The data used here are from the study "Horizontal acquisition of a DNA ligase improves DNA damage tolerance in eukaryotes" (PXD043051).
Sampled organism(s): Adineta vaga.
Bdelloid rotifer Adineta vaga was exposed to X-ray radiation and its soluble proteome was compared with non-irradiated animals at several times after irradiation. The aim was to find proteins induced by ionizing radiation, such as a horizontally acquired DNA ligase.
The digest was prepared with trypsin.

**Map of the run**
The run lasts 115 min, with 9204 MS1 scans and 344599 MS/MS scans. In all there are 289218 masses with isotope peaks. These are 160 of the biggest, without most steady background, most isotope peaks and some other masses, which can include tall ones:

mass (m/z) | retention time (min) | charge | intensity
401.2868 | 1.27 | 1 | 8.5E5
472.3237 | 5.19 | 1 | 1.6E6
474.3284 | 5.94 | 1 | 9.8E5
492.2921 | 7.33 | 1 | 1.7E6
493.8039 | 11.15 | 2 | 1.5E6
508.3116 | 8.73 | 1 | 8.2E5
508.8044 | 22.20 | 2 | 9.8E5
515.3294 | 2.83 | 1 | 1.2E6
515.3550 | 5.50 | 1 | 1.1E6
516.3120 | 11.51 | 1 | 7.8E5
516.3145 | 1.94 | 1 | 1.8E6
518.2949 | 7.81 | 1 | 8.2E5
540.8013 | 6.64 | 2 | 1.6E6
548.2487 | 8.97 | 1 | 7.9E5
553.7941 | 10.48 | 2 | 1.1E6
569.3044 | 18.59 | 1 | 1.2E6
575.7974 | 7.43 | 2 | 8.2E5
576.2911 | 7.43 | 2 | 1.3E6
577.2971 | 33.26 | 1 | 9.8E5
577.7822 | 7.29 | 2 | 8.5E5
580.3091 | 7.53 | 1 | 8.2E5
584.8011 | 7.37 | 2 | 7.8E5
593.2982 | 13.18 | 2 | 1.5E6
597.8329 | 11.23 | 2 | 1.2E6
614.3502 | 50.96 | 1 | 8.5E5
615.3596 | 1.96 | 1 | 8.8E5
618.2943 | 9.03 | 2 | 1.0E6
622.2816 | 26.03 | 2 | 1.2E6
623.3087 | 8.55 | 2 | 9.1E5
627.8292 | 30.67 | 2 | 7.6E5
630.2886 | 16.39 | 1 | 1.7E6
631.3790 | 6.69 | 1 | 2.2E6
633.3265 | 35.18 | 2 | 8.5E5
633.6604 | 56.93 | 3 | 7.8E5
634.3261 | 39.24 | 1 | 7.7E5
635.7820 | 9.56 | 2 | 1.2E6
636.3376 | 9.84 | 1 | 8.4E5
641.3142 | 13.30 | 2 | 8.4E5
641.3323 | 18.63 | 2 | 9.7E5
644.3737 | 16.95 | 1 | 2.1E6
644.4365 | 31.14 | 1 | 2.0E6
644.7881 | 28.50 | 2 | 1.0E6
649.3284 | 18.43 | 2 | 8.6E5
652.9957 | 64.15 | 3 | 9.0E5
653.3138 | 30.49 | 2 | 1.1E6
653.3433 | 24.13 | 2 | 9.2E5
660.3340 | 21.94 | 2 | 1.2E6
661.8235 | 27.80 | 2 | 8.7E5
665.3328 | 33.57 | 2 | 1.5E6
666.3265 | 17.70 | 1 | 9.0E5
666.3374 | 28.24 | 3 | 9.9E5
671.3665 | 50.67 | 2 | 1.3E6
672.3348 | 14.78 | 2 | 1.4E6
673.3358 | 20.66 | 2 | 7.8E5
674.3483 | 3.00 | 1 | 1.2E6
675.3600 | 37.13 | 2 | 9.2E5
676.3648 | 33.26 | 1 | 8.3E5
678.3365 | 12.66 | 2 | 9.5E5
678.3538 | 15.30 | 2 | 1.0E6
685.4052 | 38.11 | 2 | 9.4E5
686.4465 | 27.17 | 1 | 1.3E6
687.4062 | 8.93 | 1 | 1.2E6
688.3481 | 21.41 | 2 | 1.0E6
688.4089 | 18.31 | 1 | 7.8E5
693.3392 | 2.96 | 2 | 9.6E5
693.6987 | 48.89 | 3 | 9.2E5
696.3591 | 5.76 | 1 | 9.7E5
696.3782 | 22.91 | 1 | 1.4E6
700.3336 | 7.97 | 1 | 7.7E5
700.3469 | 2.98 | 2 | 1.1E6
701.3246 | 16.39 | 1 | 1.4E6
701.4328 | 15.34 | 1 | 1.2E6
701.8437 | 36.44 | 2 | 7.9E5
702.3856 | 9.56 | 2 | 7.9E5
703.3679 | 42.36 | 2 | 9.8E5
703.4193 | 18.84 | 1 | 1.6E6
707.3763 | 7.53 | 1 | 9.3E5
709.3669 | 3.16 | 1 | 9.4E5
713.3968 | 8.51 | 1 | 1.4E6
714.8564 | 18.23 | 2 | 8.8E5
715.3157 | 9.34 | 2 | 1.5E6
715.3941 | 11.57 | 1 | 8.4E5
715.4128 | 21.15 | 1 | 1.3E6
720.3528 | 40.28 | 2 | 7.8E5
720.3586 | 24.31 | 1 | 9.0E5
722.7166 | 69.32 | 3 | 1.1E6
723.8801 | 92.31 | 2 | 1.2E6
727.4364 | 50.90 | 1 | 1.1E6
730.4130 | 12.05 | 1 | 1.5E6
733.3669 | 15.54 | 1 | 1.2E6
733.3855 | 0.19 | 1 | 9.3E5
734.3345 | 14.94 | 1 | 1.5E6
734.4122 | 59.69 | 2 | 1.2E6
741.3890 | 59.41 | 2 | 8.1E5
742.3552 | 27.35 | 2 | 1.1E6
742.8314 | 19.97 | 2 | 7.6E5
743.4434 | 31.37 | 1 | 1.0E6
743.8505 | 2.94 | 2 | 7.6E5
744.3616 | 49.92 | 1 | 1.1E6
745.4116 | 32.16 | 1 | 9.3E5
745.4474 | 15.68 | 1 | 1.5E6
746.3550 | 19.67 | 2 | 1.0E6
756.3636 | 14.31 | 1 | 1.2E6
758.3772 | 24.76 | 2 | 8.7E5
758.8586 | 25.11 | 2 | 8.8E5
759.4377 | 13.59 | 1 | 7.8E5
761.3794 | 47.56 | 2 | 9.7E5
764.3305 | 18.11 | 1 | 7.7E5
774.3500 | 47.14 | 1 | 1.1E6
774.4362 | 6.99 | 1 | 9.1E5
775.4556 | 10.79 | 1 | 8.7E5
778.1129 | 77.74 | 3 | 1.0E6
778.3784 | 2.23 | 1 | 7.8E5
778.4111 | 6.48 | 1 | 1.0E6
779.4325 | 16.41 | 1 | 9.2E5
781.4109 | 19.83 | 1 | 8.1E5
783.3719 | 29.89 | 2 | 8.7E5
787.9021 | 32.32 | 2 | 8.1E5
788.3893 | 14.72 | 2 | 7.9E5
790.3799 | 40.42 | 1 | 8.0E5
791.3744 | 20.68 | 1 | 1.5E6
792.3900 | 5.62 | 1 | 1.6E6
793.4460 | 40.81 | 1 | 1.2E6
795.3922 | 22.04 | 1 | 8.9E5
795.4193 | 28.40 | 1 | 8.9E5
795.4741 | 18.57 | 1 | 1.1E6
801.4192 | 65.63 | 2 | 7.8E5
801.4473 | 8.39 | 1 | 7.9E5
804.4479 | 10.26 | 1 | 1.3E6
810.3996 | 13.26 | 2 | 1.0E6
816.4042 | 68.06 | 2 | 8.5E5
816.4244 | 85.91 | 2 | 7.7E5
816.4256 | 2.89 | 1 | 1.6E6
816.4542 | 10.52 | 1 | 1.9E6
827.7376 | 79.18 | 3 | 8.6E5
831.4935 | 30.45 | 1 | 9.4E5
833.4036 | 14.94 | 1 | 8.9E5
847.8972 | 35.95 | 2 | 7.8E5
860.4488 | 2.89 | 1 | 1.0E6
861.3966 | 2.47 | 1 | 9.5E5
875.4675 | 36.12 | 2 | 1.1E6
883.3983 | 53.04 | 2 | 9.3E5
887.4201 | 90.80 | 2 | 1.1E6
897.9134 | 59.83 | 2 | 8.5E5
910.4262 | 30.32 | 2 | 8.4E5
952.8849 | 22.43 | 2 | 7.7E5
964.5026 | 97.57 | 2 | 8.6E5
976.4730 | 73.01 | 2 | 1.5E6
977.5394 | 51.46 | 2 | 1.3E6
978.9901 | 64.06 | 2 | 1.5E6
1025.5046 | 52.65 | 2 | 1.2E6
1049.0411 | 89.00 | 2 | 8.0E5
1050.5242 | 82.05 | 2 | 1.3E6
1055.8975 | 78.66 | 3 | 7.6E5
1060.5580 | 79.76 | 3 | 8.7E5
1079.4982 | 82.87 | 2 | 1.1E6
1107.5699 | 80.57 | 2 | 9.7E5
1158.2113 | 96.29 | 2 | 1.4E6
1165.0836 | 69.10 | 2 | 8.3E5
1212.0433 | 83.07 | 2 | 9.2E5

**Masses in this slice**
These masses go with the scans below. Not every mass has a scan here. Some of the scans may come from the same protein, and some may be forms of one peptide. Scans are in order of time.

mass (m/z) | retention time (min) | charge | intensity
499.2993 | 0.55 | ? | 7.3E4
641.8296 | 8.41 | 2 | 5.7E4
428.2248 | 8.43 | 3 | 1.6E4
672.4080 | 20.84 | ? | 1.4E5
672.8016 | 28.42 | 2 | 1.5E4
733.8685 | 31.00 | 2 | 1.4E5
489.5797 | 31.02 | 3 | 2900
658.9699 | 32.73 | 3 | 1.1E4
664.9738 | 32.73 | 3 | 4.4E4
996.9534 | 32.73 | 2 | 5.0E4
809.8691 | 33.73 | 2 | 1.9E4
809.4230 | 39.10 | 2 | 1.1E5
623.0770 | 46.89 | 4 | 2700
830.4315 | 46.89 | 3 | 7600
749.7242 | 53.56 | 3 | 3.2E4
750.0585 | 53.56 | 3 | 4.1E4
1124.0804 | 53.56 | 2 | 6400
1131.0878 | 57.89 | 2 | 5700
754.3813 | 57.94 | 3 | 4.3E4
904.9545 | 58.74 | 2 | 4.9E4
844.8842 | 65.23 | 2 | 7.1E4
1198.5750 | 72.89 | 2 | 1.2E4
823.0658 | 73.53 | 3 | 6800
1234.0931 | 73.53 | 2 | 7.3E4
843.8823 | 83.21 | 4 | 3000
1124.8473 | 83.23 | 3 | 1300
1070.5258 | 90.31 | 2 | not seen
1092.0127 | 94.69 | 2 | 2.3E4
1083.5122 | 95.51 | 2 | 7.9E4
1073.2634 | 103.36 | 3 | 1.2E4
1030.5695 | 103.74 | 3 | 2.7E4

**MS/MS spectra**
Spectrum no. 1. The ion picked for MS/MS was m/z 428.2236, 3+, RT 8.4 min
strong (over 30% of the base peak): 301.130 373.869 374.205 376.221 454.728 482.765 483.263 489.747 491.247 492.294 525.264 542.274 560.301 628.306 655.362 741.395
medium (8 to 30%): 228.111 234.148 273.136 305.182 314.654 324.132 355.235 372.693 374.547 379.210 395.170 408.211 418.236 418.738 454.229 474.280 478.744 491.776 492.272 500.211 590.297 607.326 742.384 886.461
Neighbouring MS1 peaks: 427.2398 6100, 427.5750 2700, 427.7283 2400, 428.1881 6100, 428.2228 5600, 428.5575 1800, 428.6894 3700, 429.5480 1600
ID: YHQLLHDAASK (99%)
Protein: Adenosine kinase (B2ZF68, Adineta vaga)
Identified fragments: 628.306 = y6+, 491.247 = y5+, 483.263 = y9-NH3++, 489.747 = b8++, 301.130 = b2+, 374.205 = y10+++ iso1, 542.274 = b4+, 373.869 = y10+++, 376.221 = y4+, 655.362 = b5+, 492.294 = int(HQLL), 560.301 = y10++, 482.765 = y9-H2O++, 525.264 = b9++, 741.395 = y7+, 273.136 = a2+, 454.229 = b7++, 314.654 = y6++, 418.738 = y8-H2O++, 305.182 = y3+, 395.170 = int(HDAA), 234.148 = y2+, 379.210 = int(HQL), 324.132 = int(HDA), 355.235 = int(QLL), 491.776 = y9++

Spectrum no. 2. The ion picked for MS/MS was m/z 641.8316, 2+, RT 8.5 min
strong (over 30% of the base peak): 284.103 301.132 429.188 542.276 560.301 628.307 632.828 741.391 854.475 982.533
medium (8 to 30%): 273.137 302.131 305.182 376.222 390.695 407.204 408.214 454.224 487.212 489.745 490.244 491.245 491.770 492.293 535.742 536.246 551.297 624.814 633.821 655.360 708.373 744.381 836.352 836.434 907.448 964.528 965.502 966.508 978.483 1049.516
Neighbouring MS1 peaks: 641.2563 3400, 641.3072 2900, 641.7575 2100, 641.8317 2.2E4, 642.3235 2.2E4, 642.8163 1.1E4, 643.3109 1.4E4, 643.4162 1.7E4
The same neutral mass as scan 1, at another charge and at about the same time. Recurring here: scan 1's b8++, y3+, y4+, y5+, y6+, y7+, y9++ and y10++.
ID: YHQLLHDAASK (99%)
Protein: Adenosine kinase (B2ZF68, Adineta vaga)
Identified fragments: 301.132 = b2+, 560.301 = y10++, 982.533 = y9+, 854.475 = y8+, 741.391 = y7+, 632.828 = precursor-H2O++, 542.276 = b4+, 628.307 = y6+, 429.188 = b3+, 491.245 = y5+, 966.508 = y9-NH3+ iso1, 273.137 = a2+, 965.502 = y9-NH3+, 655.360 = b5+, 907.448 = b7+, 376.222 = y4+, 1049.516 = b9+, 305.182 = y3+, 964.528 = y9-H2O+, 978.483 = b8+, 490.244 = b8++ iso1, 492.293 = int(HQLL), 489.745 = b8++, 454.224 = b7++, 491.770 = y9++, 551.297 = y10-H2O++

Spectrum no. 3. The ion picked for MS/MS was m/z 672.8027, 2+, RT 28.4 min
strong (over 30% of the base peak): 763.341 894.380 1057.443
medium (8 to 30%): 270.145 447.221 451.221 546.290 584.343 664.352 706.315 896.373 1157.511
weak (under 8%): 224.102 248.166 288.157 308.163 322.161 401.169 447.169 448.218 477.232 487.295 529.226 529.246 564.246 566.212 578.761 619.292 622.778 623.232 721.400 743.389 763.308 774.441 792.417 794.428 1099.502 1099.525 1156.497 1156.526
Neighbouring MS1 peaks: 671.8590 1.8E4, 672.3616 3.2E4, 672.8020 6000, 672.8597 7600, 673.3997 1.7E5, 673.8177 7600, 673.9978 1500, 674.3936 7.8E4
ID: TSVYMGC(cam)VGQDK (99%)
Protein: Adenosine kinase (B2ZF68, Adineta vaga)
Identified fragments: 763.341 = y7+, 894.380 = y8+, 1057.443 = y9+, 447.221 = y4+, 546.290 = y5+, 270.145 = b3-H2O+, 451.221 = b4+, 706.315 = y6+, 529.226 = y9++, 288.157 = b3+, 564.246 = b5-H2O+, 578.761 = y10++, 1156.526 = y10+

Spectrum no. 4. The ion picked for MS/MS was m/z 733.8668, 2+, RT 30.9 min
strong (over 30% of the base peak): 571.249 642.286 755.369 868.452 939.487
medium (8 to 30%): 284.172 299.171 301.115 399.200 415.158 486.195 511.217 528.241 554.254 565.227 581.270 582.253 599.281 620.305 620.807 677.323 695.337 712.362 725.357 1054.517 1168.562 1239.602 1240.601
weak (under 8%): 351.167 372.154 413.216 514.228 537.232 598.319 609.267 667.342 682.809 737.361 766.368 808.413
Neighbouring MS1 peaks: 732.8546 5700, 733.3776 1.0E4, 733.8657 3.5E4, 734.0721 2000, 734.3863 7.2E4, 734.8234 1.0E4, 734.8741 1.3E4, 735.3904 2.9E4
ID: LNANDAILAGDDHK (99%)
Protein: Adenosine kinase (B2ZF68, Adineta vaga)
Identified fragments: 755.369 = y7+, 642.286 = y6+, 571.249 = y5+, 868.452 = y8+, 939.487 = y9+, 582.253 = b6-NH3+, 599.281 = b6+, 1168.562 = y11+, 1054.517 = y10+, 725.357 = precursor-NH3++, 511.217 = b5-NH3+, 677.323 = y13++, 695.337 = b7-NH3+, 1240.601 = y12+ iso1, 1239.602 = y12+, 712.362 = b7+, 528.241 = b5+, 284.172 = y2+, 620.807 = y12++ iso1, 620.305 = y12++, 299.171 = b3+, 415.158 = int(NAND), 301.115 = int(AND), 581.270 = b6-H2O+, 399.200 = y3+, 737.361 = y7-H2O+, 413.216 = b4+, 514.228 = y4+, 372.154 = int(ANDA), 808.413 = b8-NH3+

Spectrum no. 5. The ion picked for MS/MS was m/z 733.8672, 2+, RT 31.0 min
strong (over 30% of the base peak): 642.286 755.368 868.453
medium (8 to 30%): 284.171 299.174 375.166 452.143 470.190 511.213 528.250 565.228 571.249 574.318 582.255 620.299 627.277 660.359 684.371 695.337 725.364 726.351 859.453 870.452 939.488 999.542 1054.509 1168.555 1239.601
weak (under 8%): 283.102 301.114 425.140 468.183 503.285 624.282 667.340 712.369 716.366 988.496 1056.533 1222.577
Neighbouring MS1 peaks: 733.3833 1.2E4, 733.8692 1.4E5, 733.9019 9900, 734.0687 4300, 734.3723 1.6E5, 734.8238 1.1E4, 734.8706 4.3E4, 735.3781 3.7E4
Same precursor as scan 4 and at about the same time. Shared peaks include that scan's y6+, y7+, y8+, y9+, y10+, y11+, y12+ and y12++.
ID: LNANDAILAGDDHK (99%)
Protein: Adenosine kinase (B2ZF68, Adineta vaga)
Identified fragments: 755.368 = y7+, 642.286 = y6+, 868.453 = y8+, 571.249 = y5+, 939.488 = y9+, 582.255 = b6-NH3+, 695.337 = b7-NH3+, 1168.555 = y11+, 620.299 = y12++, 511.213 = b5-NH3+, 284.171 = y2+, 528.250 = b5+, 1054.509 = y10+, 684.371 = a7+, 1239.601 = y12+, 725.364 = precursor-NH3++, 299.174 = b3+, 301.114 = int(AND), 712.369 = b7+, 624.282 = y6-H2O+, 425.140 = int(GDDH), 1222.577 = y12-NH3+

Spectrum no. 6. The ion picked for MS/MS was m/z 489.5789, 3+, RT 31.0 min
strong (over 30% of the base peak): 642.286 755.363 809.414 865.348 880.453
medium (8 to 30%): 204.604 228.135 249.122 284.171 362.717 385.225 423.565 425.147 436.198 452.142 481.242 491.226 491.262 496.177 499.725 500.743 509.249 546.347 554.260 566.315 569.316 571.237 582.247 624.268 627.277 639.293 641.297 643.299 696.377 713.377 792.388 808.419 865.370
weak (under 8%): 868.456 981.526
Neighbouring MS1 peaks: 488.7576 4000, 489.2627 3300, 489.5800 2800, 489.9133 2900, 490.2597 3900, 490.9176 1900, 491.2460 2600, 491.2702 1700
Same neutral mass as scan 4, at another charge and at about the same time. The peaks in common include that scan's y2+, y5+, y6+, y7+ and y8+.
ID: LNANDAILAGDDHK (90%)
Protein: Adenosine kinase (B2ZF68, Adineta vaga)
Identified fragments: 642.286 = y6+, 755.363 = y7+, 571.237 = y5+, 582.247 = b6-NH3+, 284.171 = y2+, 228.135 = b2+, 624.268 = y6-H2O+, 808.419 = b8-NH3+, 868.456 = y8+

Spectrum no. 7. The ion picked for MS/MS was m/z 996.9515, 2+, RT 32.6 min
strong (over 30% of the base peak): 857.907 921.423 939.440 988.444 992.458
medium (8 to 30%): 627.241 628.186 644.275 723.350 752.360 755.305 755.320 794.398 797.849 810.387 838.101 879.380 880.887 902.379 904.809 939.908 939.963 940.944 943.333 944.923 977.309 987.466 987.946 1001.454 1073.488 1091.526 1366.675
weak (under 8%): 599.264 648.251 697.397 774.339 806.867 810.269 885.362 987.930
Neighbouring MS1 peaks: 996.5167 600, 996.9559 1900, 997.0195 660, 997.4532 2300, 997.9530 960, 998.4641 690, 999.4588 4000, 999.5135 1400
ID: DYPNHQFVAGGATQNSMR (90%)
Protein: Adenosine kinase (B2ZF68, Adineta vaga)
Identified fragments: 857.907 = y16++, 988.444 = precursor-NH3++, 992.458 = y10+, 939.440 = y17++, 921.423 = y9+, 752.360 = y14++, 987.946 = precursor-H2O++, 1091.526 = y11+, 755.305 = b6+, 902.379 = b7+, 1001.454 = b8+

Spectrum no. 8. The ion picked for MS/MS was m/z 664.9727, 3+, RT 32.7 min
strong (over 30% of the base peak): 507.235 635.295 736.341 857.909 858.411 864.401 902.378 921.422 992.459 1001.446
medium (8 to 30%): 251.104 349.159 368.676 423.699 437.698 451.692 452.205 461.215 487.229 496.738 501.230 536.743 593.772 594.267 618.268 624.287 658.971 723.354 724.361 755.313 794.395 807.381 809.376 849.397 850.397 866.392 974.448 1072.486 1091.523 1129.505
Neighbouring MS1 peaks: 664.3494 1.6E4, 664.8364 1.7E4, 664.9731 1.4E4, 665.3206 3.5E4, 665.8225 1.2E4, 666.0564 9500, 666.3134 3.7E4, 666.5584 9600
Same neutral mass as scan 7, at another charge and at about the same time. The peaks in common include that scan's b6+, b7+, b8+, y9+, y10+, y11+ and y16++.
ID: DYPNHQFVAGGATQNSMR (99%)
Protein: Adenosine kinase (B2ZF68, Adineta vaga)
Identified fragments: 736.341 = y6+, 921.422 = y9+, 992.459 = y10+, 635.295 = y5+, 864.401 = y8+, 507.235 = y4+, 902.378 = b7+, 858.411 = y16++ iso1, 1001.446 = b8+, 857.909 = y16++, 452.205 = y9-H2O++, 251.104 = a2+, 723.354 = int(PNHQFV), 755.313 = b6+, 807.381 = y7+, 368.676 = y6++, 1072.486 = b9+, 809.376 = y15++, 496.738 = y10++, 501.230 = b8++, 618.268 = y5-NH3+, 974.448 = y10-H2O+, 624.287 = int(PNHQF), 461.215 = y9++, 349.159 = int(PNH), 1091.523 = y11+, 423.699 = y8-H2O++, 536.743 = b9++, 593.772 = b11++, 1129.505 = b10+, 451.692 = b7++, 658.971 = precursor-H2O+++, 849.397 = y16-NH3++

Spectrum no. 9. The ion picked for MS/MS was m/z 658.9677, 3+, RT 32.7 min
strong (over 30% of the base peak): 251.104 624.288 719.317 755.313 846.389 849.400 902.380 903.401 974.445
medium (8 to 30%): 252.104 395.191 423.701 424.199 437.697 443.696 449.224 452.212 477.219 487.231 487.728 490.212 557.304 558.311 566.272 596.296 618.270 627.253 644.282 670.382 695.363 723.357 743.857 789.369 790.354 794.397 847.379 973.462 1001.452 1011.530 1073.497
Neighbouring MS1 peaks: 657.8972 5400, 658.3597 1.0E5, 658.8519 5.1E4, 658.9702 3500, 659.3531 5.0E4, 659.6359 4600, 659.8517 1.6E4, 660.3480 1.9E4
ID: DYPNHQFVAGGAT(-h2o)QNSMR (35%); or something unlisted (65%)
Protein: Adenosine kinase (B2ZF68, Adineta vaga), if the peptide is right
Identified fragments: 903.401 = y9+, 974.445 = y10+, 902.380 = b7+, 624.288 = int(PNHQF), 251.104 = a2+, 755.313 = b6+, 846.389 = y8+, 618.270 = y5-NH3+, 789.369 = y7+, 723.357 = int(PNHQFV), 490.212 = y4-NH3+, 1001.452 = b8+, 1073.497 = y11+, 477.219 = int(PNHQ), 395.191 = y7++, 443.696 = y9-NH3++, 423.701 = y8++, 566.272 = y16+++, 487.728 = y10++, 627.253 = b5+, 452.212 = y9++

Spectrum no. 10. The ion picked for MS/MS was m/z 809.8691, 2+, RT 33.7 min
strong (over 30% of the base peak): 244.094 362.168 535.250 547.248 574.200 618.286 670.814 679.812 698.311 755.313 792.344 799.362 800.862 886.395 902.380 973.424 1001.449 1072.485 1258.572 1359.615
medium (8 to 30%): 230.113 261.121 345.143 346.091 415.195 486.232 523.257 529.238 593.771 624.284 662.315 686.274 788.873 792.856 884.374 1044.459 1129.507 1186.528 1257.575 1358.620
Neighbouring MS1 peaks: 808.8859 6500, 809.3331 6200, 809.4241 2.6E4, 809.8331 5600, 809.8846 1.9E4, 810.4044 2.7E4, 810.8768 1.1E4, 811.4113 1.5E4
Compared with scan 7, the neutral mass is about 374.16 Da lighter. Recurring here: scan 7's b6+, b7+ and b8+. Moved by the same mass, divided by the ion's charge: scan 7's y9+ to 547.248 (y6+ here), y10+ to 618.286 (y7+ here), y16++ to 670.814 (y13++ here).
ID: DYPNHQFVAGGATQN (99%)
Protein: Adenosine kinase (B2ZF68, Adineta vaga)
Identified fragments: 1001.449 = b8+, 1072.485 = b9+, 618.286 = y7+, 670.814 = y13++, 362.168 = y3+, 547.248 = y6+, 902.380 = b7+, 679.812 = b13++, 244.094 = y2-NH3+, 1359.615 = b13+ iso1, 800.862 = precursor-H2O++, 755.313 = b6+, 415.195 = y4-H2O+, 662.315 = y13-NH3++, 529.238 = y6-H2O+, 1257.575 = b12+, 593.771 = b11++, 261.121 = y2+, 1358.620 = b13+, 1186.528 = b11+, 1129.507 = b10+, 345.143 = y3-NH3+, 230.113 = int(TQ), 884.374 = b7-H2O+

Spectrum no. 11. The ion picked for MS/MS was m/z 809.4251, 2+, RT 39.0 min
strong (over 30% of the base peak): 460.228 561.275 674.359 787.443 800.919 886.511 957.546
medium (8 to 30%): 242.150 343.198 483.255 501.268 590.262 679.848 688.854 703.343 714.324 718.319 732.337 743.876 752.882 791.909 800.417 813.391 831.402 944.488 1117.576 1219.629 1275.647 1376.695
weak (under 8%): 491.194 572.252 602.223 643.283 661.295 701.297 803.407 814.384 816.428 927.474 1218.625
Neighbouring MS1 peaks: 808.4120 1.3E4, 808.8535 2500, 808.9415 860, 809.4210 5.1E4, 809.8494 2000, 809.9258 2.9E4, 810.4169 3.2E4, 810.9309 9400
ID: IQTGTC(cam)AVLITGNNR (99%)
Protein: Adenosine kinase (B2ZF68, Adineta vaga)
Identified fragments: 787.443 = y7+, 561.275 = y5+, 674.359 = y6+, 886.511 = y8+, 957.546 = y9+, 460.228 = y4+, 800.919 = precursor-NH3++, 800.417 = precursor-H2O++, 1376.695 = y13+, 1117.576 = y10+, 831.402 = b8+, 688.854 = y13++, 242.150 = b2+, 1275.647 = y12+, 944.488 = b9+, 343.198 = b3+, 679.848 = y13-H2O++, 813.391 = b8-H2O+, 732.337 = b7+, 752.882 = y14++, 743.876 = y14-H2O++, 501.268 = b5+, 483.255 = b5-H2O+, 1219.629 = y11+ iso1, 714.324 = b7-H2O+, 1218.625 = y11+, 661.295 = b6+, 814.384 = b8-NH3+, 803.407 = a8+, 643.283 = b6-H2O+

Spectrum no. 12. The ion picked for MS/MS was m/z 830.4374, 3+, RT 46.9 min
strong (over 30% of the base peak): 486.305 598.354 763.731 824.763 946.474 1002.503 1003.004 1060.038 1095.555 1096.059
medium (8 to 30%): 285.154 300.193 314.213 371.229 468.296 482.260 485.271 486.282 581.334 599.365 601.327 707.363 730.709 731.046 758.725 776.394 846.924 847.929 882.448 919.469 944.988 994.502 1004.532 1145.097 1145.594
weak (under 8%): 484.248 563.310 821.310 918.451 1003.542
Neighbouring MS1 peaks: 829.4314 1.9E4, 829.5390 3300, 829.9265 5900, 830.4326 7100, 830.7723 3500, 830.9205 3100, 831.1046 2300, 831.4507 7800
ID: SLVANLGAANHFTVQHLDDPKNK (90%)
Protein: a variant or close relative of Adenosine kinase (B2ZF68, Adineta vaga)
Identified fragments: 946.474 = y17++, 486.305 = y4+, 1096.059 = y20++ iso1, 1060.038 = y19++, 824.763 = precursor-NH3+++, 1003.004 = y18++, 1095.555 = y20++, 598.354 = b6+, 763.731 = y21+++, 1002.503 = b19++, 300.193 = b3+, 1145.594 = y21++ iso1, 731.046 = y20+++ iso1, 485.271 = b5+, 581.334 = b6-NH3+, 468.296 = y4-H2O+, 601.327 = y5+, 994.502 = y18-NH3++, 730.709 = y20+++, 371.229 = b4+, 882.448 = y15++, 1145.097 = y21++, 285.154 = int(VAN), 846.924 = y14++, 944.988 = b18++

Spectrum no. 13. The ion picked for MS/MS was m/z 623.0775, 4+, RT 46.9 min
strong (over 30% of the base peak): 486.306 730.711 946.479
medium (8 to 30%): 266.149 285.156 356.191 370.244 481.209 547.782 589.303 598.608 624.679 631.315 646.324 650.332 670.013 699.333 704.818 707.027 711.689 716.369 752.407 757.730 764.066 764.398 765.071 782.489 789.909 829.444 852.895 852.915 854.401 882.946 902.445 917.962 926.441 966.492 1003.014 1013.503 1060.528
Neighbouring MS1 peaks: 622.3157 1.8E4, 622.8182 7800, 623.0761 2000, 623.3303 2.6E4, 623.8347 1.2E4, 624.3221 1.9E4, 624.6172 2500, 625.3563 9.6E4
The same neutral mass as scan 12, at another charge and at about the same time. Shared peaks include scan 12's y4+, y17++, y18++ and y20+++.
ID: SLVANLGAANHFTVQHLDDPKNK (99%)
Protein: a variant or close relative of Adenosine kinase (B2ZF68, Adineta vaga)
Identified fragments: 486.306 = y4+, 946.479 = y17++, 730.711 = y20+++, 631.315 = y17+++, 829.444 = y7+, 789.909 = y13++, 285.156 = int(VAN), 1003.014 = y18++, 699.333 = y6-NH3+, 589.303 = b12-H2O++, 707.027 = y19+++, 917.962 = y16++, 547.782 = y9++, 716.369 = y6+, 966.492 = y8+, 356.191 = int(ANLG), 481.209 = int(HLDD)

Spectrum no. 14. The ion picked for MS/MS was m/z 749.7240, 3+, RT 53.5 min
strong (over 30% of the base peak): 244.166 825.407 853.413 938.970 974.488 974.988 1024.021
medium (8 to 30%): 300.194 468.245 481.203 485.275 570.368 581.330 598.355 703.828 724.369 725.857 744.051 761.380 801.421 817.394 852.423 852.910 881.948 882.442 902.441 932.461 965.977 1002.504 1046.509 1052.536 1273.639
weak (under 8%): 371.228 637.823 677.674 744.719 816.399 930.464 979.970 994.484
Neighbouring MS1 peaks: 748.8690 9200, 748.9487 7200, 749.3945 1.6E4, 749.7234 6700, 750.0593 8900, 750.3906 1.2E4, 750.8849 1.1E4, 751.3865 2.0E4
Compared with scan 13, the neutral mass is about 242.13 Da lighter. Shifted by that mass, divided by the ion's charge: scan 13's y8+ to 724.369 (y6+ here), y17++ to 825.407 (y15++ here), y18++ to 881.948 (y16++ here).
ID: SLVANLGAANHFTVQHLDDPK (99%)
Protein: a variant or close relative of Adenosine kinase (B2ZF68, Adineta vaga)
Identified fragments: 974.988 = y18++ iso1, 825.407 = y15++, 974.488 = y18++, 938.970 = y17++, 1024.021 = y19++, 244.166 = y2+, 1002.504 = b19++, 300.194 = b3+, 598.355 = b6+, 581.330 = b6-NH3+, 881.948 = y16++, 468.245 = b5-NH3+, 761.380 = y13++, 965.977 = y18-NH3++, 1052.536 = y9+, 852.423 = y7+, 724.369 = y6+, 725.857 = y12++, 485.275 = b5+, 744.051 = precursor-NH3+++, 481.203 = int(HLDD), 930.464 = y17-NH3++, 371.228 = b4+, 816.399 = y15-H2O++

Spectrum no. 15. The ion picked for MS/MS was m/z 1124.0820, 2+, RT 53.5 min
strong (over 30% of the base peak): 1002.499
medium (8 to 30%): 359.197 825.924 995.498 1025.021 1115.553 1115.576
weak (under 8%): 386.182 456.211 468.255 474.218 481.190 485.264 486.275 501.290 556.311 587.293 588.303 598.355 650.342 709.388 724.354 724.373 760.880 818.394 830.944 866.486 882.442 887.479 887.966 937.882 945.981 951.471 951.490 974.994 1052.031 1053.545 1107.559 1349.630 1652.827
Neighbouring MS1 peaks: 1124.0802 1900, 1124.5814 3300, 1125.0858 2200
Same neutral mass as scan 14, in a different charge state and at about the same time. Recurring here: that scan's b5+, b6+, b19++ and y6+.
ID: SLVANLGAANHFTVQHLDDPK (90%)
Protein: a variant or close relative of Adenosine kinase (B2ZF68, Adineta vaga)
Identified fragments: 1002.499 = b19++, 1115.576 = precursor-NH3++, 359.197 = y3+, 474.218 = y4+, 598.355 = b6+, 709.388 = b8-NH3+, 386.182 = int(HFT), 951.490 = y8+, 456.211 = y4-H2O+, 724.354 = y6+, 830.944 = b16++, 485.264 = b5+, 587.293 = y5+, 887.479 = b17++

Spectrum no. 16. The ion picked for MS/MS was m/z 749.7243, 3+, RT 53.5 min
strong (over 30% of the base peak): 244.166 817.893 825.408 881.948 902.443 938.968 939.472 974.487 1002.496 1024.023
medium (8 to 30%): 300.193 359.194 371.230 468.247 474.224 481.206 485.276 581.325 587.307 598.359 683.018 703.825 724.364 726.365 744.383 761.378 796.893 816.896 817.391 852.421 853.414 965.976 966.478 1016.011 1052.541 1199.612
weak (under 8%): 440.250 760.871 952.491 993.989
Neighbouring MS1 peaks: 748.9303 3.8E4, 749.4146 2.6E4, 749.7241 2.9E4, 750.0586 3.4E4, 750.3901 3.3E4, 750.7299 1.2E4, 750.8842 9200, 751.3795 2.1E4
The same precursor as scan 14 and at about the same time. Shared peaks include scan 14's y7+, y9+, y13++, y15++, y16++, y17++, y18++ and y19++.
ID: SLVANLGAANHFTVQHLDDPK (99%)
Protein: a variant or close relative of Adenosine kinase (B2ZF68, Adineta vaga)
Identified fragments: 974.487 = y18++, 825.408 = y15++, 939.472 = y17++ iso1, 1024.023 = y19++, 244.166 = y2+, 881.948 = y16++, 938.968 = y17++, 1002.496 = b19++, 300.193 = b3+, 598.359 = b6+, 966.478 = y18-NH3++ iso1, 1052.541 = y9+, 852.421 = y7+, 371.230 = b4+, 724.364 = y6+, 587.307 = y5+, 761.378 = y13++, 485.276 = b5+, 796.893 = y14++, 965.976 = y18-NH3++, 468.247 = b5-NH3+, 474.224 = y4+, 359.194 = y3+, 683.018 = y19+++, 581.325 = b6-NH3+, 481.206 = int(HLDD), 816.896 = y15-NH3++, 1199.612 = y10+, 993.989 = b19-NH3++

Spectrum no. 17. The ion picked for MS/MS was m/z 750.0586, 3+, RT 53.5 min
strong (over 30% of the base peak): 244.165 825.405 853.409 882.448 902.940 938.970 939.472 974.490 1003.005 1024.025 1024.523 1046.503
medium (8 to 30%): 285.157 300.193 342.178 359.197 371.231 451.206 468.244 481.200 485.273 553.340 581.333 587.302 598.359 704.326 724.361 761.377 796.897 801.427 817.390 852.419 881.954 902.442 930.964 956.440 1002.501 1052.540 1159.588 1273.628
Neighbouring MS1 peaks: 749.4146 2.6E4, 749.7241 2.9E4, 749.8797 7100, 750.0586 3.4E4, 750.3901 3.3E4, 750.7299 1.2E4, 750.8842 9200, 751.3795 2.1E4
ID: SLVANLGAANHFTVQHLDDPK selected as M+1 (90%)
Protein: a variant or close relative of Adenosine kinase (B2ZF68, Adineta vaga)
Identified fragments: 825.405 = y15++, 974.490 = y18++, 1024.523 = y19++ iso1, 882.448 = y16++ iso1, 244.165 = y2+, 939.472 = y17++ iso1, 938.970 = y17++, 1024.025 = y19++, 1003.005 = b19++ iso1, 300.193 = b3+, 761.377 = y13++, 881.954 = y16++, 468.244 = b5-NH3+, 1002.501 = b19++, 598.359 = b6+, 724.361 = y6+, 852.419 = y7+, 359.197 = y3+, 485.273 = b5+, 285.157 = int(VAN), 371.231 = b4+, 587.302 = y5+, 1052.540 = y9+, 581.333 = b6-NH3+, 796.897 = y14++

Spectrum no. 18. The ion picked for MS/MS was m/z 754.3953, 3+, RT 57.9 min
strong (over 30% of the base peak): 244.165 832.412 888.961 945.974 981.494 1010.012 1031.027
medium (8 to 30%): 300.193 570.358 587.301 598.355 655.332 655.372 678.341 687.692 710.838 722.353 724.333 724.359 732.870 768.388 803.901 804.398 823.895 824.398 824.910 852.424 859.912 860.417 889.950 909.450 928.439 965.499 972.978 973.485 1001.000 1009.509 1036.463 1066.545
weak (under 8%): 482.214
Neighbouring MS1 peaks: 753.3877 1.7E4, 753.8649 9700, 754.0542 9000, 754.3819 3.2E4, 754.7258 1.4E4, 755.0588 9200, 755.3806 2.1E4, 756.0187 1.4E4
ID: SLVANLGAANHFTIQHLDDPK (99%)
Protein: Adenosine kinase (B2ZF68, Adineta vaga)
Identified fragments: 832.412 = y15++, 981.494 = y18++, 945.974 = y17++, 1031.027 = y19++, 888.961 = y16++, 244.165 = y2+, 1010.012 = b19++ iso1, 804.398 = y14++ iso1, 1009.509 = b19++, 824.398 = y15-NH3++ iso1, 598.355 = b6+, 732.870 = y12++, 1001.000 = b19-NH3++, 724.359 = y6+, 973.485 = y18-NH3++ iso1, 803.901 = y14++, 768.388 = y13++, 300.193 = b3+, 1066.545 = y9+, 687.692 = y19+++, 823.895 = y15-NH3++, 965.499 = y8+, 655.372 = b7+, 972.978 = y18-NH3++, 852.424 = y7+, 570.358 = a6+, 587.301 = y5+

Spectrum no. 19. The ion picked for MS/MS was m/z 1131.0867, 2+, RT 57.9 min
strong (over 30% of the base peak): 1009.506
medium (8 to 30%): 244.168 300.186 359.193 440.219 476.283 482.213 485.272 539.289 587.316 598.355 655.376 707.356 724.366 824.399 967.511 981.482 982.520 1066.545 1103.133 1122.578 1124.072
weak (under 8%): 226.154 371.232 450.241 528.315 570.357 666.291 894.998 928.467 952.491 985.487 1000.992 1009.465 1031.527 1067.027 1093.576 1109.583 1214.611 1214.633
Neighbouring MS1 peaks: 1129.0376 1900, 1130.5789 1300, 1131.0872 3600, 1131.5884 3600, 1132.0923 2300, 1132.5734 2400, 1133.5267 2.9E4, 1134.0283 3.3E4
Same neutral mass as scan 18, at another charge and at about the same time. Shared peaks include that scan's b3+, b6+, b7+, b19++, y2+, y6+, y9+ and y18++.
ID: SLVANLGAANHFTIQHLDDPK (90%)
Protein: Adenosine kinase (B2ZF68, Adineta vaga)
Identified fragments: 1009.506 = b19++, 1122.578 = precursor-NH3++, 244.168 = y2+, 485.272 = b5+, 300.186 = b3+, 981.482 = y18++, 655.376 = b7+, 598.355 = b6+, 1066.545 = y9+, 724.366 = y6+, 359.193 = y3+, 371.232 = b4+, 570.357 = a6+, 1000.992 = b19-NH3++, 1031.527 = b11-NH3+, 226.154 = y2-H2O+

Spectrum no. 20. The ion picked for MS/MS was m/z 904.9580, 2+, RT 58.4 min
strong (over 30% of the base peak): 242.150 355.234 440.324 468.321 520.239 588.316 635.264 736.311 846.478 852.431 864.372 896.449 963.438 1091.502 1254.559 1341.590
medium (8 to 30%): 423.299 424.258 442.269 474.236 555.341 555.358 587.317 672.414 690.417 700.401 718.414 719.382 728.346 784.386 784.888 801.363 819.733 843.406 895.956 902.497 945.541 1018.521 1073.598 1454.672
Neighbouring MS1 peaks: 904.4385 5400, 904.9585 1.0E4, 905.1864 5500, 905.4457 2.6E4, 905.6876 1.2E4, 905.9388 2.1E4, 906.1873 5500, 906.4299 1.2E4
ID: AGLILSYQVQTDSEER (99%)
Protein: Adenosine kinase (B2ZF68, Adineta vaga)
Identified fragments: 864.372 = y7+, 963.438 = y8+, 1091.502 = y9+, 355.234 = b4+, 1341.590 = y11+, 736.311 = y6+, 242.150 = b3+, 468.321 = b5+, 1254.559 = y10+, 520.239 = y4+, 440.324 = a5+, 635.264 = y5+, 846.478 = b8+, 896.449 = precursor-NH3++, 945.541 = b9+, 1454.672 = y12+, 700.401 = b7-H2O+, 718.414 = b7+, 895.956 = precursor-H2O++, 784.888 = y13++ iso1, 1073.598 = b10+, 690.417 = a7+, 784.386 = y13++, 555.358 = b6+

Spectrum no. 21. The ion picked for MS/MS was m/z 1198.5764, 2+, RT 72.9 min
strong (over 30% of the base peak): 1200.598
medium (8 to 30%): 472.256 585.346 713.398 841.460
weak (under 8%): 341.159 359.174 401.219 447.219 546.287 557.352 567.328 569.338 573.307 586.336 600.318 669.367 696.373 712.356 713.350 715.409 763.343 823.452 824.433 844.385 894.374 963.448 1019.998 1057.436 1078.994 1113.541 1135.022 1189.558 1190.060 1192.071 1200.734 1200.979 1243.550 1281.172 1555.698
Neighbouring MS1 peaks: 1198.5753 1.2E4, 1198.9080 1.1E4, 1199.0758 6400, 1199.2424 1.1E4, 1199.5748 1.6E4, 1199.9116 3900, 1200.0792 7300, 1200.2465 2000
Against scan 3, the neutral mass is about 1051.55 Da heavier. Shared peaks include that scan's y4+, y5+, y7+, y8+ and y9+.
ID: ATWLLQQPNTSVYMGC(cam)VGQDK (99%)
Protein: Adenosine kinase (B2ZF68, Adineta vaga)
Identified fragments: 841.460 = b7+, 713.398 = b6+, 472.256 = b4+, 585.346 = b5+, 1555.698 = y14+, 447.219 = y4+, 824.433 = b7-NH3+, 1190.060 = precursor-NH3++, 546.287 = y5+, 359.174 = b3+, 894.374 = y8+, 341.159 = b3-H2O+, 567.328 = b5-H2O+, 1243.550 = y11+, 763.343 = y7+, 401.219 = int(TWL), 823.452 = b7-H2O+, 696.373 = b6-NH3+, 1189.558 = precursor-H2O++, 1057.436 = y9+

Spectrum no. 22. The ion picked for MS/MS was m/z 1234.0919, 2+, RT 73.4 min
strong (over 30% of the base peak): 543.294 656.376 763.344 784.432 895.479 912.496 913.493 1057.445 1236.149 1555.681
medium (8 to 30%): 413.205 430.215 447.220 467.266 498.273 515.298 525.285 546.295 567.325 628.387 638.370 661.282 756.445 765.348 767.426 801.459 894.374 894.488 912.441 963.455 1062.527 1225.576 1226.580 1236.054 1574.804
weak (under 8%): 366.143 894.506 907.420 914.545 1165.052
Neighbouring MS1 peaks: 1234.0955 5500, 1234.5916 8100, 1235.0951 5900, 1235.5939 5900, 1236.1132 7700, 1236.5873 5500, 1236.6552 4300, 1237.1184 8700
Compared with scan 21, this peptide measures about 71.03 Da heavier. Recurring here: scan 21's y4+, y5+, y7+, y8+, y9+ and y14+. Moved by the same mass: scan 21's b3+ to 430.215 (b4+ here), b4+ to 543.294 (b5+ here), b5+ to 656.376 (b6+ here), b6+ to 784.432 (b7+ here), b7+ to 912.496 (b8+ here).
ID: AATWLLQQPNTSVYMGC(cam)VGQDK (90%)
Protein: Adenosine kinase (B2ZF68, Adineta vaga)
Identified fragments: 656.376 = b6+, 913.493 = b8+ iso1, 912.496 = b8+, 784.432 = b7+, 543.294 = b5+, 1555.681 = y14+, 763.344 = y7+, 1057.445 = y9+, 895.479 = b8-NH3+, 525.285 = b5-H2O+, 447.220 = y4+, 515.298 = a5+, 894.488 = b8-H2O+, 546.295 = y5+, 756.445 = a7+, 638.370 = b6-H2O+, 430.215 = b4+, 894.374 = y8+, 1225.576 = precursor-NH3++

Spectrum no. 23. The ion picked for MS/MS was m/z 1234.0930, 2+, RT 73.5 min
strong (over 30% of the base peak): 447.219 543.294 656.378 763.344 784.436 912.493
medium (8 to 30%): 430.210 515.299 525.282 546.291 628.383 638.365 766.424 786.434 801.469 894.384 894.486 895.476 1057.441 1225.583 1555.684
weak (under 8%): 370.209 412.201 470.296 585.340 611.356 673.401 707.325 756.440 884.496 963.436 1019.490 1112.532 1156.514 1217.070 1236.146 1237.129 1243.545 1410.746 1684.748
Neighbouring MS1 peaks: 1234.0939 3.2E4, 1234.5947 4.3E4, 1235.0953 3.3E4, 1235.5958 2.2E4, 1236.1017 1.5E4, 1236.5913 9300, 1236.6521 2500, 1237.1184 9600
The same precursor as scan 22 and at about the same time. Shared peaks include scan 22's b7+, b8+, y4+, y5+, y7+, y8+, y9+ and y14+.
ID: AATWLLQQPNTSVYMGC(cam)VGQDK (99%)
Protein: Adenosine kinase (B2ZF68, Adineta vaga)
Identified fragments: 912.493 = b8+, 656.378 = b6+, 784.436 = b7+, 543.294 = b5+, 763.344 = y7+, 447.219 = y4+, 1057.441 = y9+, 638.365 = b6-H2O+, 1555.684 = y14+, 1225.583 = precursor-NH3++, 525.282 = b5-H2O+, 894.384 = y8+, 766.424 = b7-H2O+, 515.299 = a5+, 894.486 = b8-H2O+, 546.291 = y5+, 895.476 = b8-NH3+, 430.210 = b4+, 628.383 = a6+, 756.440 = a7+, 884.496 = a8+, 1243.545 = y11+, 1156.514 = y10+, 1112.532 = y19++, 1410.746 = b13+, 1019.490 = y18++, 412.201 = b4-H2O+, 370.209 = int(LQQ)

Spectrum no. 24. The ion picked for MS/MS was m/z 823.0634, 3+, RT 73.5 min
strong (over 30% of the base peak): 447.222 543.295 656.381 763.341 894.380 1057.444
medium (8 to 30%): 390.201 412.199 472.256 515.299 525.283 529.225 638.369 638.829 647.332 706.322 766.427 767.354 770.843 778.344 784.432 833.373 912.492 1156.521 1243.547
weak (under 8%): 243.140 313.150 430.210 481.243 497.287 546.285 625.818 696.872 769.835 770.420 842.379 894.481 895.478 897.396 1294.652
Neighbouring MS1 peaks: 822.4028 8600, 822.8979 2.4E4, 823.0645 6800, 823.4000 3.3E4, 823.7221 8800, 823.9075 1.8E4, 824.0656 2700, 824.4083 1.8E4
The same neutral mass as scan 22, at another charge and at about the same time. Recurring here: scan 22's b6+, b7+, b8+, y4+, y5+, y7+, y8+ and y9+.
ID: AATWLLQQPNTSVYMGC(cam)VGQDK (99%)
Protein: Adenosine kinase (B2ZF68, Adineta vaga)
Identified fragments: 763.341 = y7+, 894.380 = y8+, 1057.444 = y9+, 543.295 = b5+, 447.222 = y4+, 656.381 = b6+, 912.492 = b8+, 706.322 = y6+, 784.432 = b7+, 778.344 = y14++, 638.369 = b6-H2O+, 766.427 = b7-H2O+, 1156.521 = y10+, 412.199 = b4-H2O+, 833.373 = y15-H2O++, 472.256 = int(ATWL), 390.201 = y3+, 529.225 = y9++, 1243.547 = y11+, 525.283 = b5-H2O+, 515.299 = a5+, 546.285 = y5+, 842.379 = y15++, 895.478 = b8-NH3+, 1294.652 = b12-NH3+, 769.835 = y14-NH3++, 897.396 = y16-H2O++, 894.481 = b8-H2O+, 430.210 = b4+, 313.150 = int(PNT)

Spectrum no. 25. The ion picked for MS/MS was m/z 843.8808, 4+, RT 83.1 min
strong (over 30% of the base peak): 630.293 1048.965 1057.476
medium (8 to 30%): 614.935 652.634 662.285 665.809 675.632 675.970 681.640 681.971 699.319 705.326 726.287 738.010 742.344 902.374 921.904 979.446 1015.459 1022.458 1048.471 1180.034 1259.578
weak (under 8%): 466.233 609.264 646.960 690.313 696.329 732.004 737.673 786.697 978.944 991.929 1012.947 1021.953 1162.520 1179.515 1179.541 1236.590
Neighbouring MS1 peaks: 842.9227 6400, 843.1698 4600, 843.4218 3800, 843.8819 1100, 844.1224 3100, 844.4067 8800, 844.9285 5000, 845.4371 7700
ID: IC(cam)EHADTHDKIFC(cam)TNLSAPFIC(cam)EFFGDK (90%)
Protein: Adenosine kinase (B2ZF68, Adineta vaga)
Identified fragments: 630.293 = y10++, 1057.476 = b18++, 1048.965 = b18-NH3++, 1259.578 = y10+, 1015.459 = y8+, 902.374 = y7+, 665.809 = y11++, 652.634 = b16+++, 614.935 = b15+++, 1048.471 = b18-H2O++, 681.971 = b17+++ iso1, 1180.034 = b20++ iso1, 1022.458 = b17++ iso1, 681.640 = b17+++, 921.904 = b15++, 742.344 = y6+, 738.010 = b19+++ iso1, 726.287 = b6+, 705.326 = b18+++, 1021.953 = b17++, 1012.947 = b17-H2O++, 1179.541 = b20++, 737.673 = b19+++, 1162.520 = y9+, 466.233 = y4+, 786.697 = b20+++

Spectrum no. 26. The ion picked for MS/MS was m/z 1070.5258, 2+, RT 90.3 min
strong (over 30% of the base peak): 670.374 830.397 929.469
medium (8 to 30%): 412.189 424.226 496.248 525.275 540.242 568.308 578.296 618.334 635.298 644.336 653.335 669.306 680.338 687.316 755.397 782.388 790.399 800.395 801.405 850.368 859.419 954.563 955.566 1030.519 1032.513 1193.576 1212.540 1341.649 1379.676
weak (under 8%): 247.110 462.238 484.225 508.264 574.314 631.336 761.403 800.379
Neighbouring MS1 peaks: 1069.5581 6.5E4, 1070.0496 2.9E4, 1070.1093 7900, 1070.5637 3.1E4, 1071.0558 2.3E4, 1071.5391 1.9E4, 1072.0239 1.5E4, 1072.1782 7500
ID: IFYTAGFFYTVC(cam)PPAVMR (99%)
Protein: Adenosine kinase (B2ZF68, Adineta vaga)
Identified fragments: 670.374 = y6+, 830.397 = y7+, 929.469 = y8+, 1030.519 = y9+, 1193.576 = y10+, 525.275 = b4+, 412.189 = int(FYT), 578.296 = b5-H2O+, 800.395 = b7+, 653.335 = b6+, 782.388 = b7-H2O+, 424.226 = b3+

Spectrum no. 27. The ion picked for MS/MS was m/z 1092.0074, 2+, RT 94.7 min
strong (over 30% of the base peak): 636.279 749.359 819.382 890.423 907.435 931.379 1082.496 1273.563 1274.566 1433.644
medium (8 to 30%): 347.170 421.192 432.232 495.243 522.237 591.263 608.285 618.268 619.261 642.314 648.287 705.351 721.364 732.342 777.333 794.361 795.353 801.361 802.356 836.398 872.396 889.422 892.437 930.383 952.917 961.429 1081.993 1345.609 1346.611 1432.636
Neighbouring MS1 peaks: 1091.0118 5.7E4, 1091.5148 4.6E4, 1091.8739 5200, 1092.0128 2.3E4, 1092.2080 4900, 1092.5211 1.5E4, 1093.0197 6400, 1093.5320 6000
ID: IFC(cam)TNLSAPFIC(cam)EYFGDK selected as M+1 (90%)
Protein: a variant or close relative of Adenosine kinase (B2ZF68, Adineta vaga)
Identified fragments: 749.359 = b6+, 890.423 = b8-H2O+ iso1, 907.435 = b8+, 636.279 = b5+, 1433.644 = y12+, 1082.496 = precursor-H2O++, 1346.611 = y11+, 421.192 = b3+, 732.342 = b6-NH3+, 889.422 = b8-H2O+, 836.398 = b7+, 619.261 = b5-NH3+, 961.429 = y16++, 872.396 = y15-H2O++, 522.237 = b4+, 618.268 = b5-H2O+, 608.285 = a5+, 952.917 = y16-NH3++

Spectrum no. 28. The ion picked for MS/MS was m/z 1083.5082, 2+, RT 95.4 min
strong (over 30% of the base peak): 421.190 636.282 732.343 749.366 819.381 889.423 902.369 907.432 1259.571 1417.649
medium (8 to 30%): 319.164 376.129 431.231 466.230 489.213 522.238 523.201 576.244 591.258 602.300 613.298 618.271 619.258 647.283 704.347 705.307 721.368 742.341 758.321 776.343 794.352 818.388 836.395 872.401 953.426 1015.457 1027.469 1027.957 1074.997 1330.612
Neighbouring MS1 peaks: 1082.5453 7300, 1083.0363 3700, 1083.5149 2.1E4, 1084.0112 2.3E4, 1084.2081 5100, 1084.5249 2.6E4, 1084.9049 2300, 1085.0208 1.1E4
Relative to scan 25, the neutral mass is about 1206.49 Da lighter. The peaks in common include that scan's y4+, y6+, y7+, y8+ and y10+.
ID: IFC(cam)TNLSAPFIC(cam)EFFGDK (99%)
Protein: Adenosine kinase (B2ZF68, Adineta vaga)
Identified fragments: 749.366 = b6+, 1259.571 = y10+, 636.282 = b5+, 889.423 = b8-H2O+, 907.432 = b8+, 902.369 = y7+, 732.343 = b6-NH3+, 421.190 = b3+, 1417.649 = y12+, 1074.997 = precursor-NH3++, 613.298 = y5+, 1330.612 = y11+, 466.230 = y4+, 836.395 = b7+, 818.388 = b7-H2O+, 522.238 = b4+, 742.341 = y6+, 794.352 = int(PFIC(cam)EF), 619.258 = b5-NH3+, 1015.457 = y8+, 489.213 = int(C(cam)TNL), 953.426 = y16++, 721.368 = a6+, 647.283 = int(PFIC(cam)E), 376.129 = int(C(cam)TN), 618.271 = b5-H2O+, 319.164 = y3+, 523.201 = int(FC(cam)TN)

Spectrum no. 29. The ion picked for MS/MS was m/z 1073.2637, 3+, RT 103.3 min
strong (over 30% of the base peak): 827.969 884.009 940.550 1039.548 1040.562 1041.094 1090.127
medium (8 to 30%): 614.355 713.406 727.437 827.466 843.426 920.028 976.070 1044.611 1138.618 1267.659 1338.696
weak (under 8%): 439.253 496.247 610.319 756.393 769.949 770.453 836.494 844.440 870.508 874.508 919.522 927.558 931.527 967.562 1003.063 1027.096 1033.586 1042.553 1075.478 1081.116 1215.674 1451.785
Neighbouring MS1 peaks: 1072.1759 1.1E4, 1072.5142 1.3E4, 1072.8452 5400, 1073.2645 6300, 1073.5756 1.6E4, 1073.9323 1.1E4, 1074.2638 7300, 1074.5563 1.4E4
ID: KLSEGVIFGIGNPLLDIIAEVPVSFLEGYK (99%)
Protein: Adenosine kinase (B2ZF68, Adineta vaga)
Identified fragments: 1039.548 = y9+, 1090.127 = b21++, 884.009 = b17++, 827.969 = b16++ iso1, 940.550 = b18++, 976.070 = b19++, 1138.618 = y10+, 827.466 = b16++, 1267.659 = y11+, 1338.696 = y12+, 1044.611 = b10+, 727.437 = b7+, 614.355 = b6+, 843.426 = y7+, 713.406 = b14++, 874.508 = b8+, 770.453 = b15++ iso1, 1081.116 = b21-H2O++, 769.949 = b15++, 931.527 = b9+, 439.253 = int(PLLD), 756.393 = y6+, 967.562 = b19-NH3++, 496.247 = y4+, 1215.674 = b12+, 1451.785 = y13+

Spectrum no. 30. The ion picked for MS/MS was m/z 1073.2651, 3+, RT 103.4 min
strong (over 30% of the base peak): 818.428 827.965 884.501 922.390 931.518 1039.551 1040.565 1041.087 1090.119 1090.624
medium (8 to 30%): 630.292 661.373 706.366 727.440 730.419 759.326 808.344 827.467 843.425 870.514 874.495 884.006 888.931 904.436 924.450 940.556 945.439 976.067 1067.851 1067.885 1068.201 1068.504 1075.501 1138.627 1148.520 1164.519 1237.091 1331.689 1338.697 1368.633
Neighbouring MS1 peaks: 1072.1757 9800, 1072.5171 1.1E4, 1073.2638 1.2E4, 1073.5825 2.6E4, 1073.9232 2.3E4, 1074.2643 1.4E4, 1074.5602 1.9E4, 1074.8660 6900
Same precursor as scan 29 and at about the same time. Recurring here: that scan's b17++, b18++, b19++, b21++, y7+, y9+, y10+ and y12+.
ID: KLSEGVIFGIGNPLLDIIAEVPVSFLEGYK (90%)
Protein: Adenosine kinase (B2ZF68, Adineta vaga)
Identified fragments: 1039.551 = y9+, 1090.624 = b21++ iso1, 1090.119 = b21++, 827.965 = b16++ iso1, 884.501 = b17++ iso1, 931.518 = b9+, 940.556 = b18++, 827.467 = b16++, 884.006 = b17++, 1138.627 = y10+, 976.067 = b19++, 843.425 = y7+, 1338.697 = y12+, 874.495 = b8+, 727.440 = b7+

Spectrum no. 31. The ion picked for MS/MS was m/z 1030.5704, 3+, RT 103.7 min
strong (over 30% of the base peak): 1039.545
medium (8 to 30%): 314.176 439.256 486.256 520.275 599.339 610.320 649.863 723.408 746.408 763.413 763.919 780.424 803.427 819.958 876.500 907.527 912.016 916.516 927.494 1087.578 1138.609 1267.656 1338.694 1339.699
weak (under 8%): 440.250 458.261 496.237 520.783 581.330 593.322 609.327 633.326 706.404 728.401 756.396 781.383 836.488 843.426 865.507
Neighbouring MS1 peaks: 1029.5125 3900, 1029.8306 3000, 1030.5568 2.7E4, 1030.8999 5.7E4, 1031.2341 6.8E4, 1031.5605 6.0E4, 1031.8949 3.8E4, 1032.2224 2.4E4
Compared with scan 29, the neutral mass is about 128.08 Da lighter. The peaks in common include that scan's y4+, y6+, y7+, y9+, y10+, y11+ and y12+. Shifted by that mass: scan 29's b10+ to 916.516 (b9+ here), b12+ to 1087.578 (b11+ here).
ID: LSEGVIFGIGNPLLDIIAEVPVSFLEGYK (99%)
Protein: Adenosine kinase (B2ZF68, Adineta vaga)
Identified fragments: 1039.545 = y9+, 916.516 = b9+, 486.256 = b5+, 746.408 = b7+, 599.339 = b6+, 439.256 = int(PLLD), 1087.578 = b11+, 1138.609 = y10+, 1339.699 = y12+ iso1, 1267.656 = y11+, 1338.694 = y12+, 520.275 = y9++, 803.427 = b8+, 728.401 = b7-H2O+, 843.426 = y7+, 458.261 = a5+, 609.327 = y5+, 581.330 = b6-H2O+, 756.396 = y6+, 496.237 = y4+

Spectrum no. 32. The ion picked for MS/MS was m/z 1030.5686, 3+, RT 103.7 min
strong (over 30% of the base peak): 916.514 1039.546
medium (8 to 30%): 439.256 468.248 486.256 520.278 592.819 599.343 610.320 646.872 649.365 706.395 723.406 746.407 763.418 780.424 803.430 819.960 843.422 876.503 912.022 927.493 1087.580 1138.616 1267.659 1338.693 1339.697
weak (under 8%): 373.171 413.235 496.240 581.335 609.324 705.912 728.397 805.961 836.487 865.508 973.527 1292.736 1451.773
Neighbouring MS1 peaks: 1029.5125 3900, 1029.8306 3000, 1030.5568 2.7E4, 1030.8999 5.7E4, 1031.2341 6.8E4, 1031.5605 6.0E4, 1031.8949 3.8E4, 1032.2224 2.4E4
The same precursor as scan 31 and at about the same time. Recurring here: that scan's y4+, y5+, y7+, y9+, y9++, y10+, y11+ and y12+.
ID: LSEGVIFGIGNPLLDIIAEVPVSFLEGYK (99%)
Protein: Adenosine kinase (B2ZF68, Adineta vaga)
Identified fragments: 1039.546 = y9+, 916.514 = b9+, 486.256 = b5+, 746.407 = b7+, 599.343 = b6+, 1087.580 = b11+, 439.256 = int(PLLD), 1138.616 = y10+, 803.430 = b8+, 1267.659 = y11+, 1339.697 = y12+ iso1, 1338.693 = y12+, 843.422 = y7+, 520.278 = y9++, 468.248 = b5-H2O+, 1451.773 = y13+, 581.335 = b6-H2O+, 609.324 = y5+, 728.397 = b7-H2O+, 973.527 = b10+, 496.240 = y4+, 373.171 = int(SEGV)

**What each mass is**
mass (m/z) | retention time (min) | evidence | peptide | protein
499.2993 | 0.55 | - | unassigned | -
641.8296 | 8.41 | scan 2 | YHQLLHDAASK | Adenosine kinase (B2ZF68)
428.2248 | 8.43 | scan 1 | YHQLLHDAASK | Adenosine kinase (B2ZF68)
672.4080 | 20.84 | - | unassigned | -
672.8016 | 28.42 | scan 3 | TSVYMGC(cam)VGQDK | Adenosine kinase (B2ZF68)
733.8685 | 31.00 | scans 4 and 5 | LNANDAILAGDDHK | Adenosine kinase (B2ZF68)
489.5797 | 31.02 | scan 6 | LNANDAILAGDDHK | Adenosine kinase (B2ZF68)
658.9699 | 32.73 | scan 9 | DYPNHQFVAGGAT(-h2o)QNSMR (only a guess) | Adenosine kinase (B2ZF68), if the peptide is right
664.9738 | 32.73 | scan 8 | DYPNHQFVAGGATQNSMR | Adenosine kinase (B2ZF68)
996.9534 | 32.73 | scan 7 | DYPNHQFVAGGATQNSMR | Adenosine kinase (B2ZF68)
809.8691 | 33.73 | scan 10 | DYPNHQFVAGGATQN | Adenosine kinase (B2ZF68)
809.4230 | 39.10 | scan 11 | IQTGTC(cam)AVLITGNNR | Adenosine kinase (B2ZF68)
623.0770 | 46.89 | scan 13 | SLVANLGAANHFTVQHLDDPKNK | a variant or close relative of Adenosine kinase (B2ZF68)
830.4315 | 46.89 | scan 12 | SLVANLGAANHFTVQHLDDPKNK | a variant or close relative of Adenosine kinase (B2ZF68)
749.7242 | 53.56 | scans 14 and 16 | SLVANLGAANHFTVQHLDDPK | a variant or close relative of Adenosine kinase (B2ZF68)
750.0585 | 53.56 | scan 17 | SLVANLGAANHFTVQHLDDPK selected as M+1 | a variant or close relative of Adenosine kinase (B2ZF68)
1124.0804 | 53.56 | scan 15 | SLVANLGAANHFTVQHLDDPK | a variant or close relative of Adenosine kinase (B2ZF68)
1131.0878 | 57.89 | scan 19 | SLVANLGAANHFTIQHLDDPK | Adenosine kinase (B2ZF68)
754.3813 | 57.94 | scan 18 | SLVANLGAANHFTIQHLDDPK | Adenosine kinase (B2ZF68)
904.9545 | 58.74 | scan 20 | AGLILSYQVQTDSEER | Adenosine kinase (B2ZF68)
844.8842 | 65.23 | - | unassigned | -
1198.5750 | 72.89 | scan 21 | ATWLLQQPNTSVYMGC(cam)VGQDK | Adenosine kinase (B2ZF68)
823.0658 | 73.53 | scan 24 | AATWLLQQPNTSVYMGC(cam)VGQDK | Adenosine kinase (B2ZF68)
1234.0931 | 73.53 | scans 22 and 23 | AATWLLQQPNTSVYMGC(cam)VGQDK | Adenosine kinase (B2ZF68)
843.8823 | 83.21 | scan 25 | IC(cam)EHADTHDKIFC(cam)TNLSAPFIC(cam)EFFGDK | Adenosine kinase (B2ZF68)
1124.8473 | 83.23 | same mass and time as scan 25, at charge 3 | IC(cam)EHADTHDKIFC(cam)TNLSAPFIC(cam)EFFGDK | Adenosine kinase (B2ZF68)
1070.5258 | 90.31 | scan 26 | IFYTAGFFYTVC(cam)PPAVMR | Adenosine kinase (B2ZF68)
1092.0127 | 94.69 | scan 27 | IFC(cam)TNLSAPFIC(cam)EYFGDK selected as M+1 | a variant or close relative of Adenosine kinase (B2ZF68)
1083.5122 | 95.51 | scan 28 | IFC(cam)TNLSAPFIC(cam)EFFGDK | Adenosine kinase (B2ZF68)
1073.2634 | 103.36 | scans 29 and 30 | KLSEGVIFGIGNPLLDIIAEVPVSFLEGYK | Adenosine kinase (B2ZF68)
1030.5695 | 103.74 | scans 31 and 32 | LSEGVIFGIGNPLLDIIAEVPVSFLEGYK | Adenosine kinase (B2ZF68)

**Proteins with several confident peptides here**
- Scans 1, 2, 3, 4, 5, 6, 7, 8, 10, 11, 12, 13, 14, 15, 16, 17, 18, 19, 20, 21, 22, 23, 24, 25, 26, 27, 28, 29, 30, 31 and 32: 18 peptides of Adenosine kinase (B2ZF68, Adineta vaga) or of its close relatives. Scan 9 may belong here too.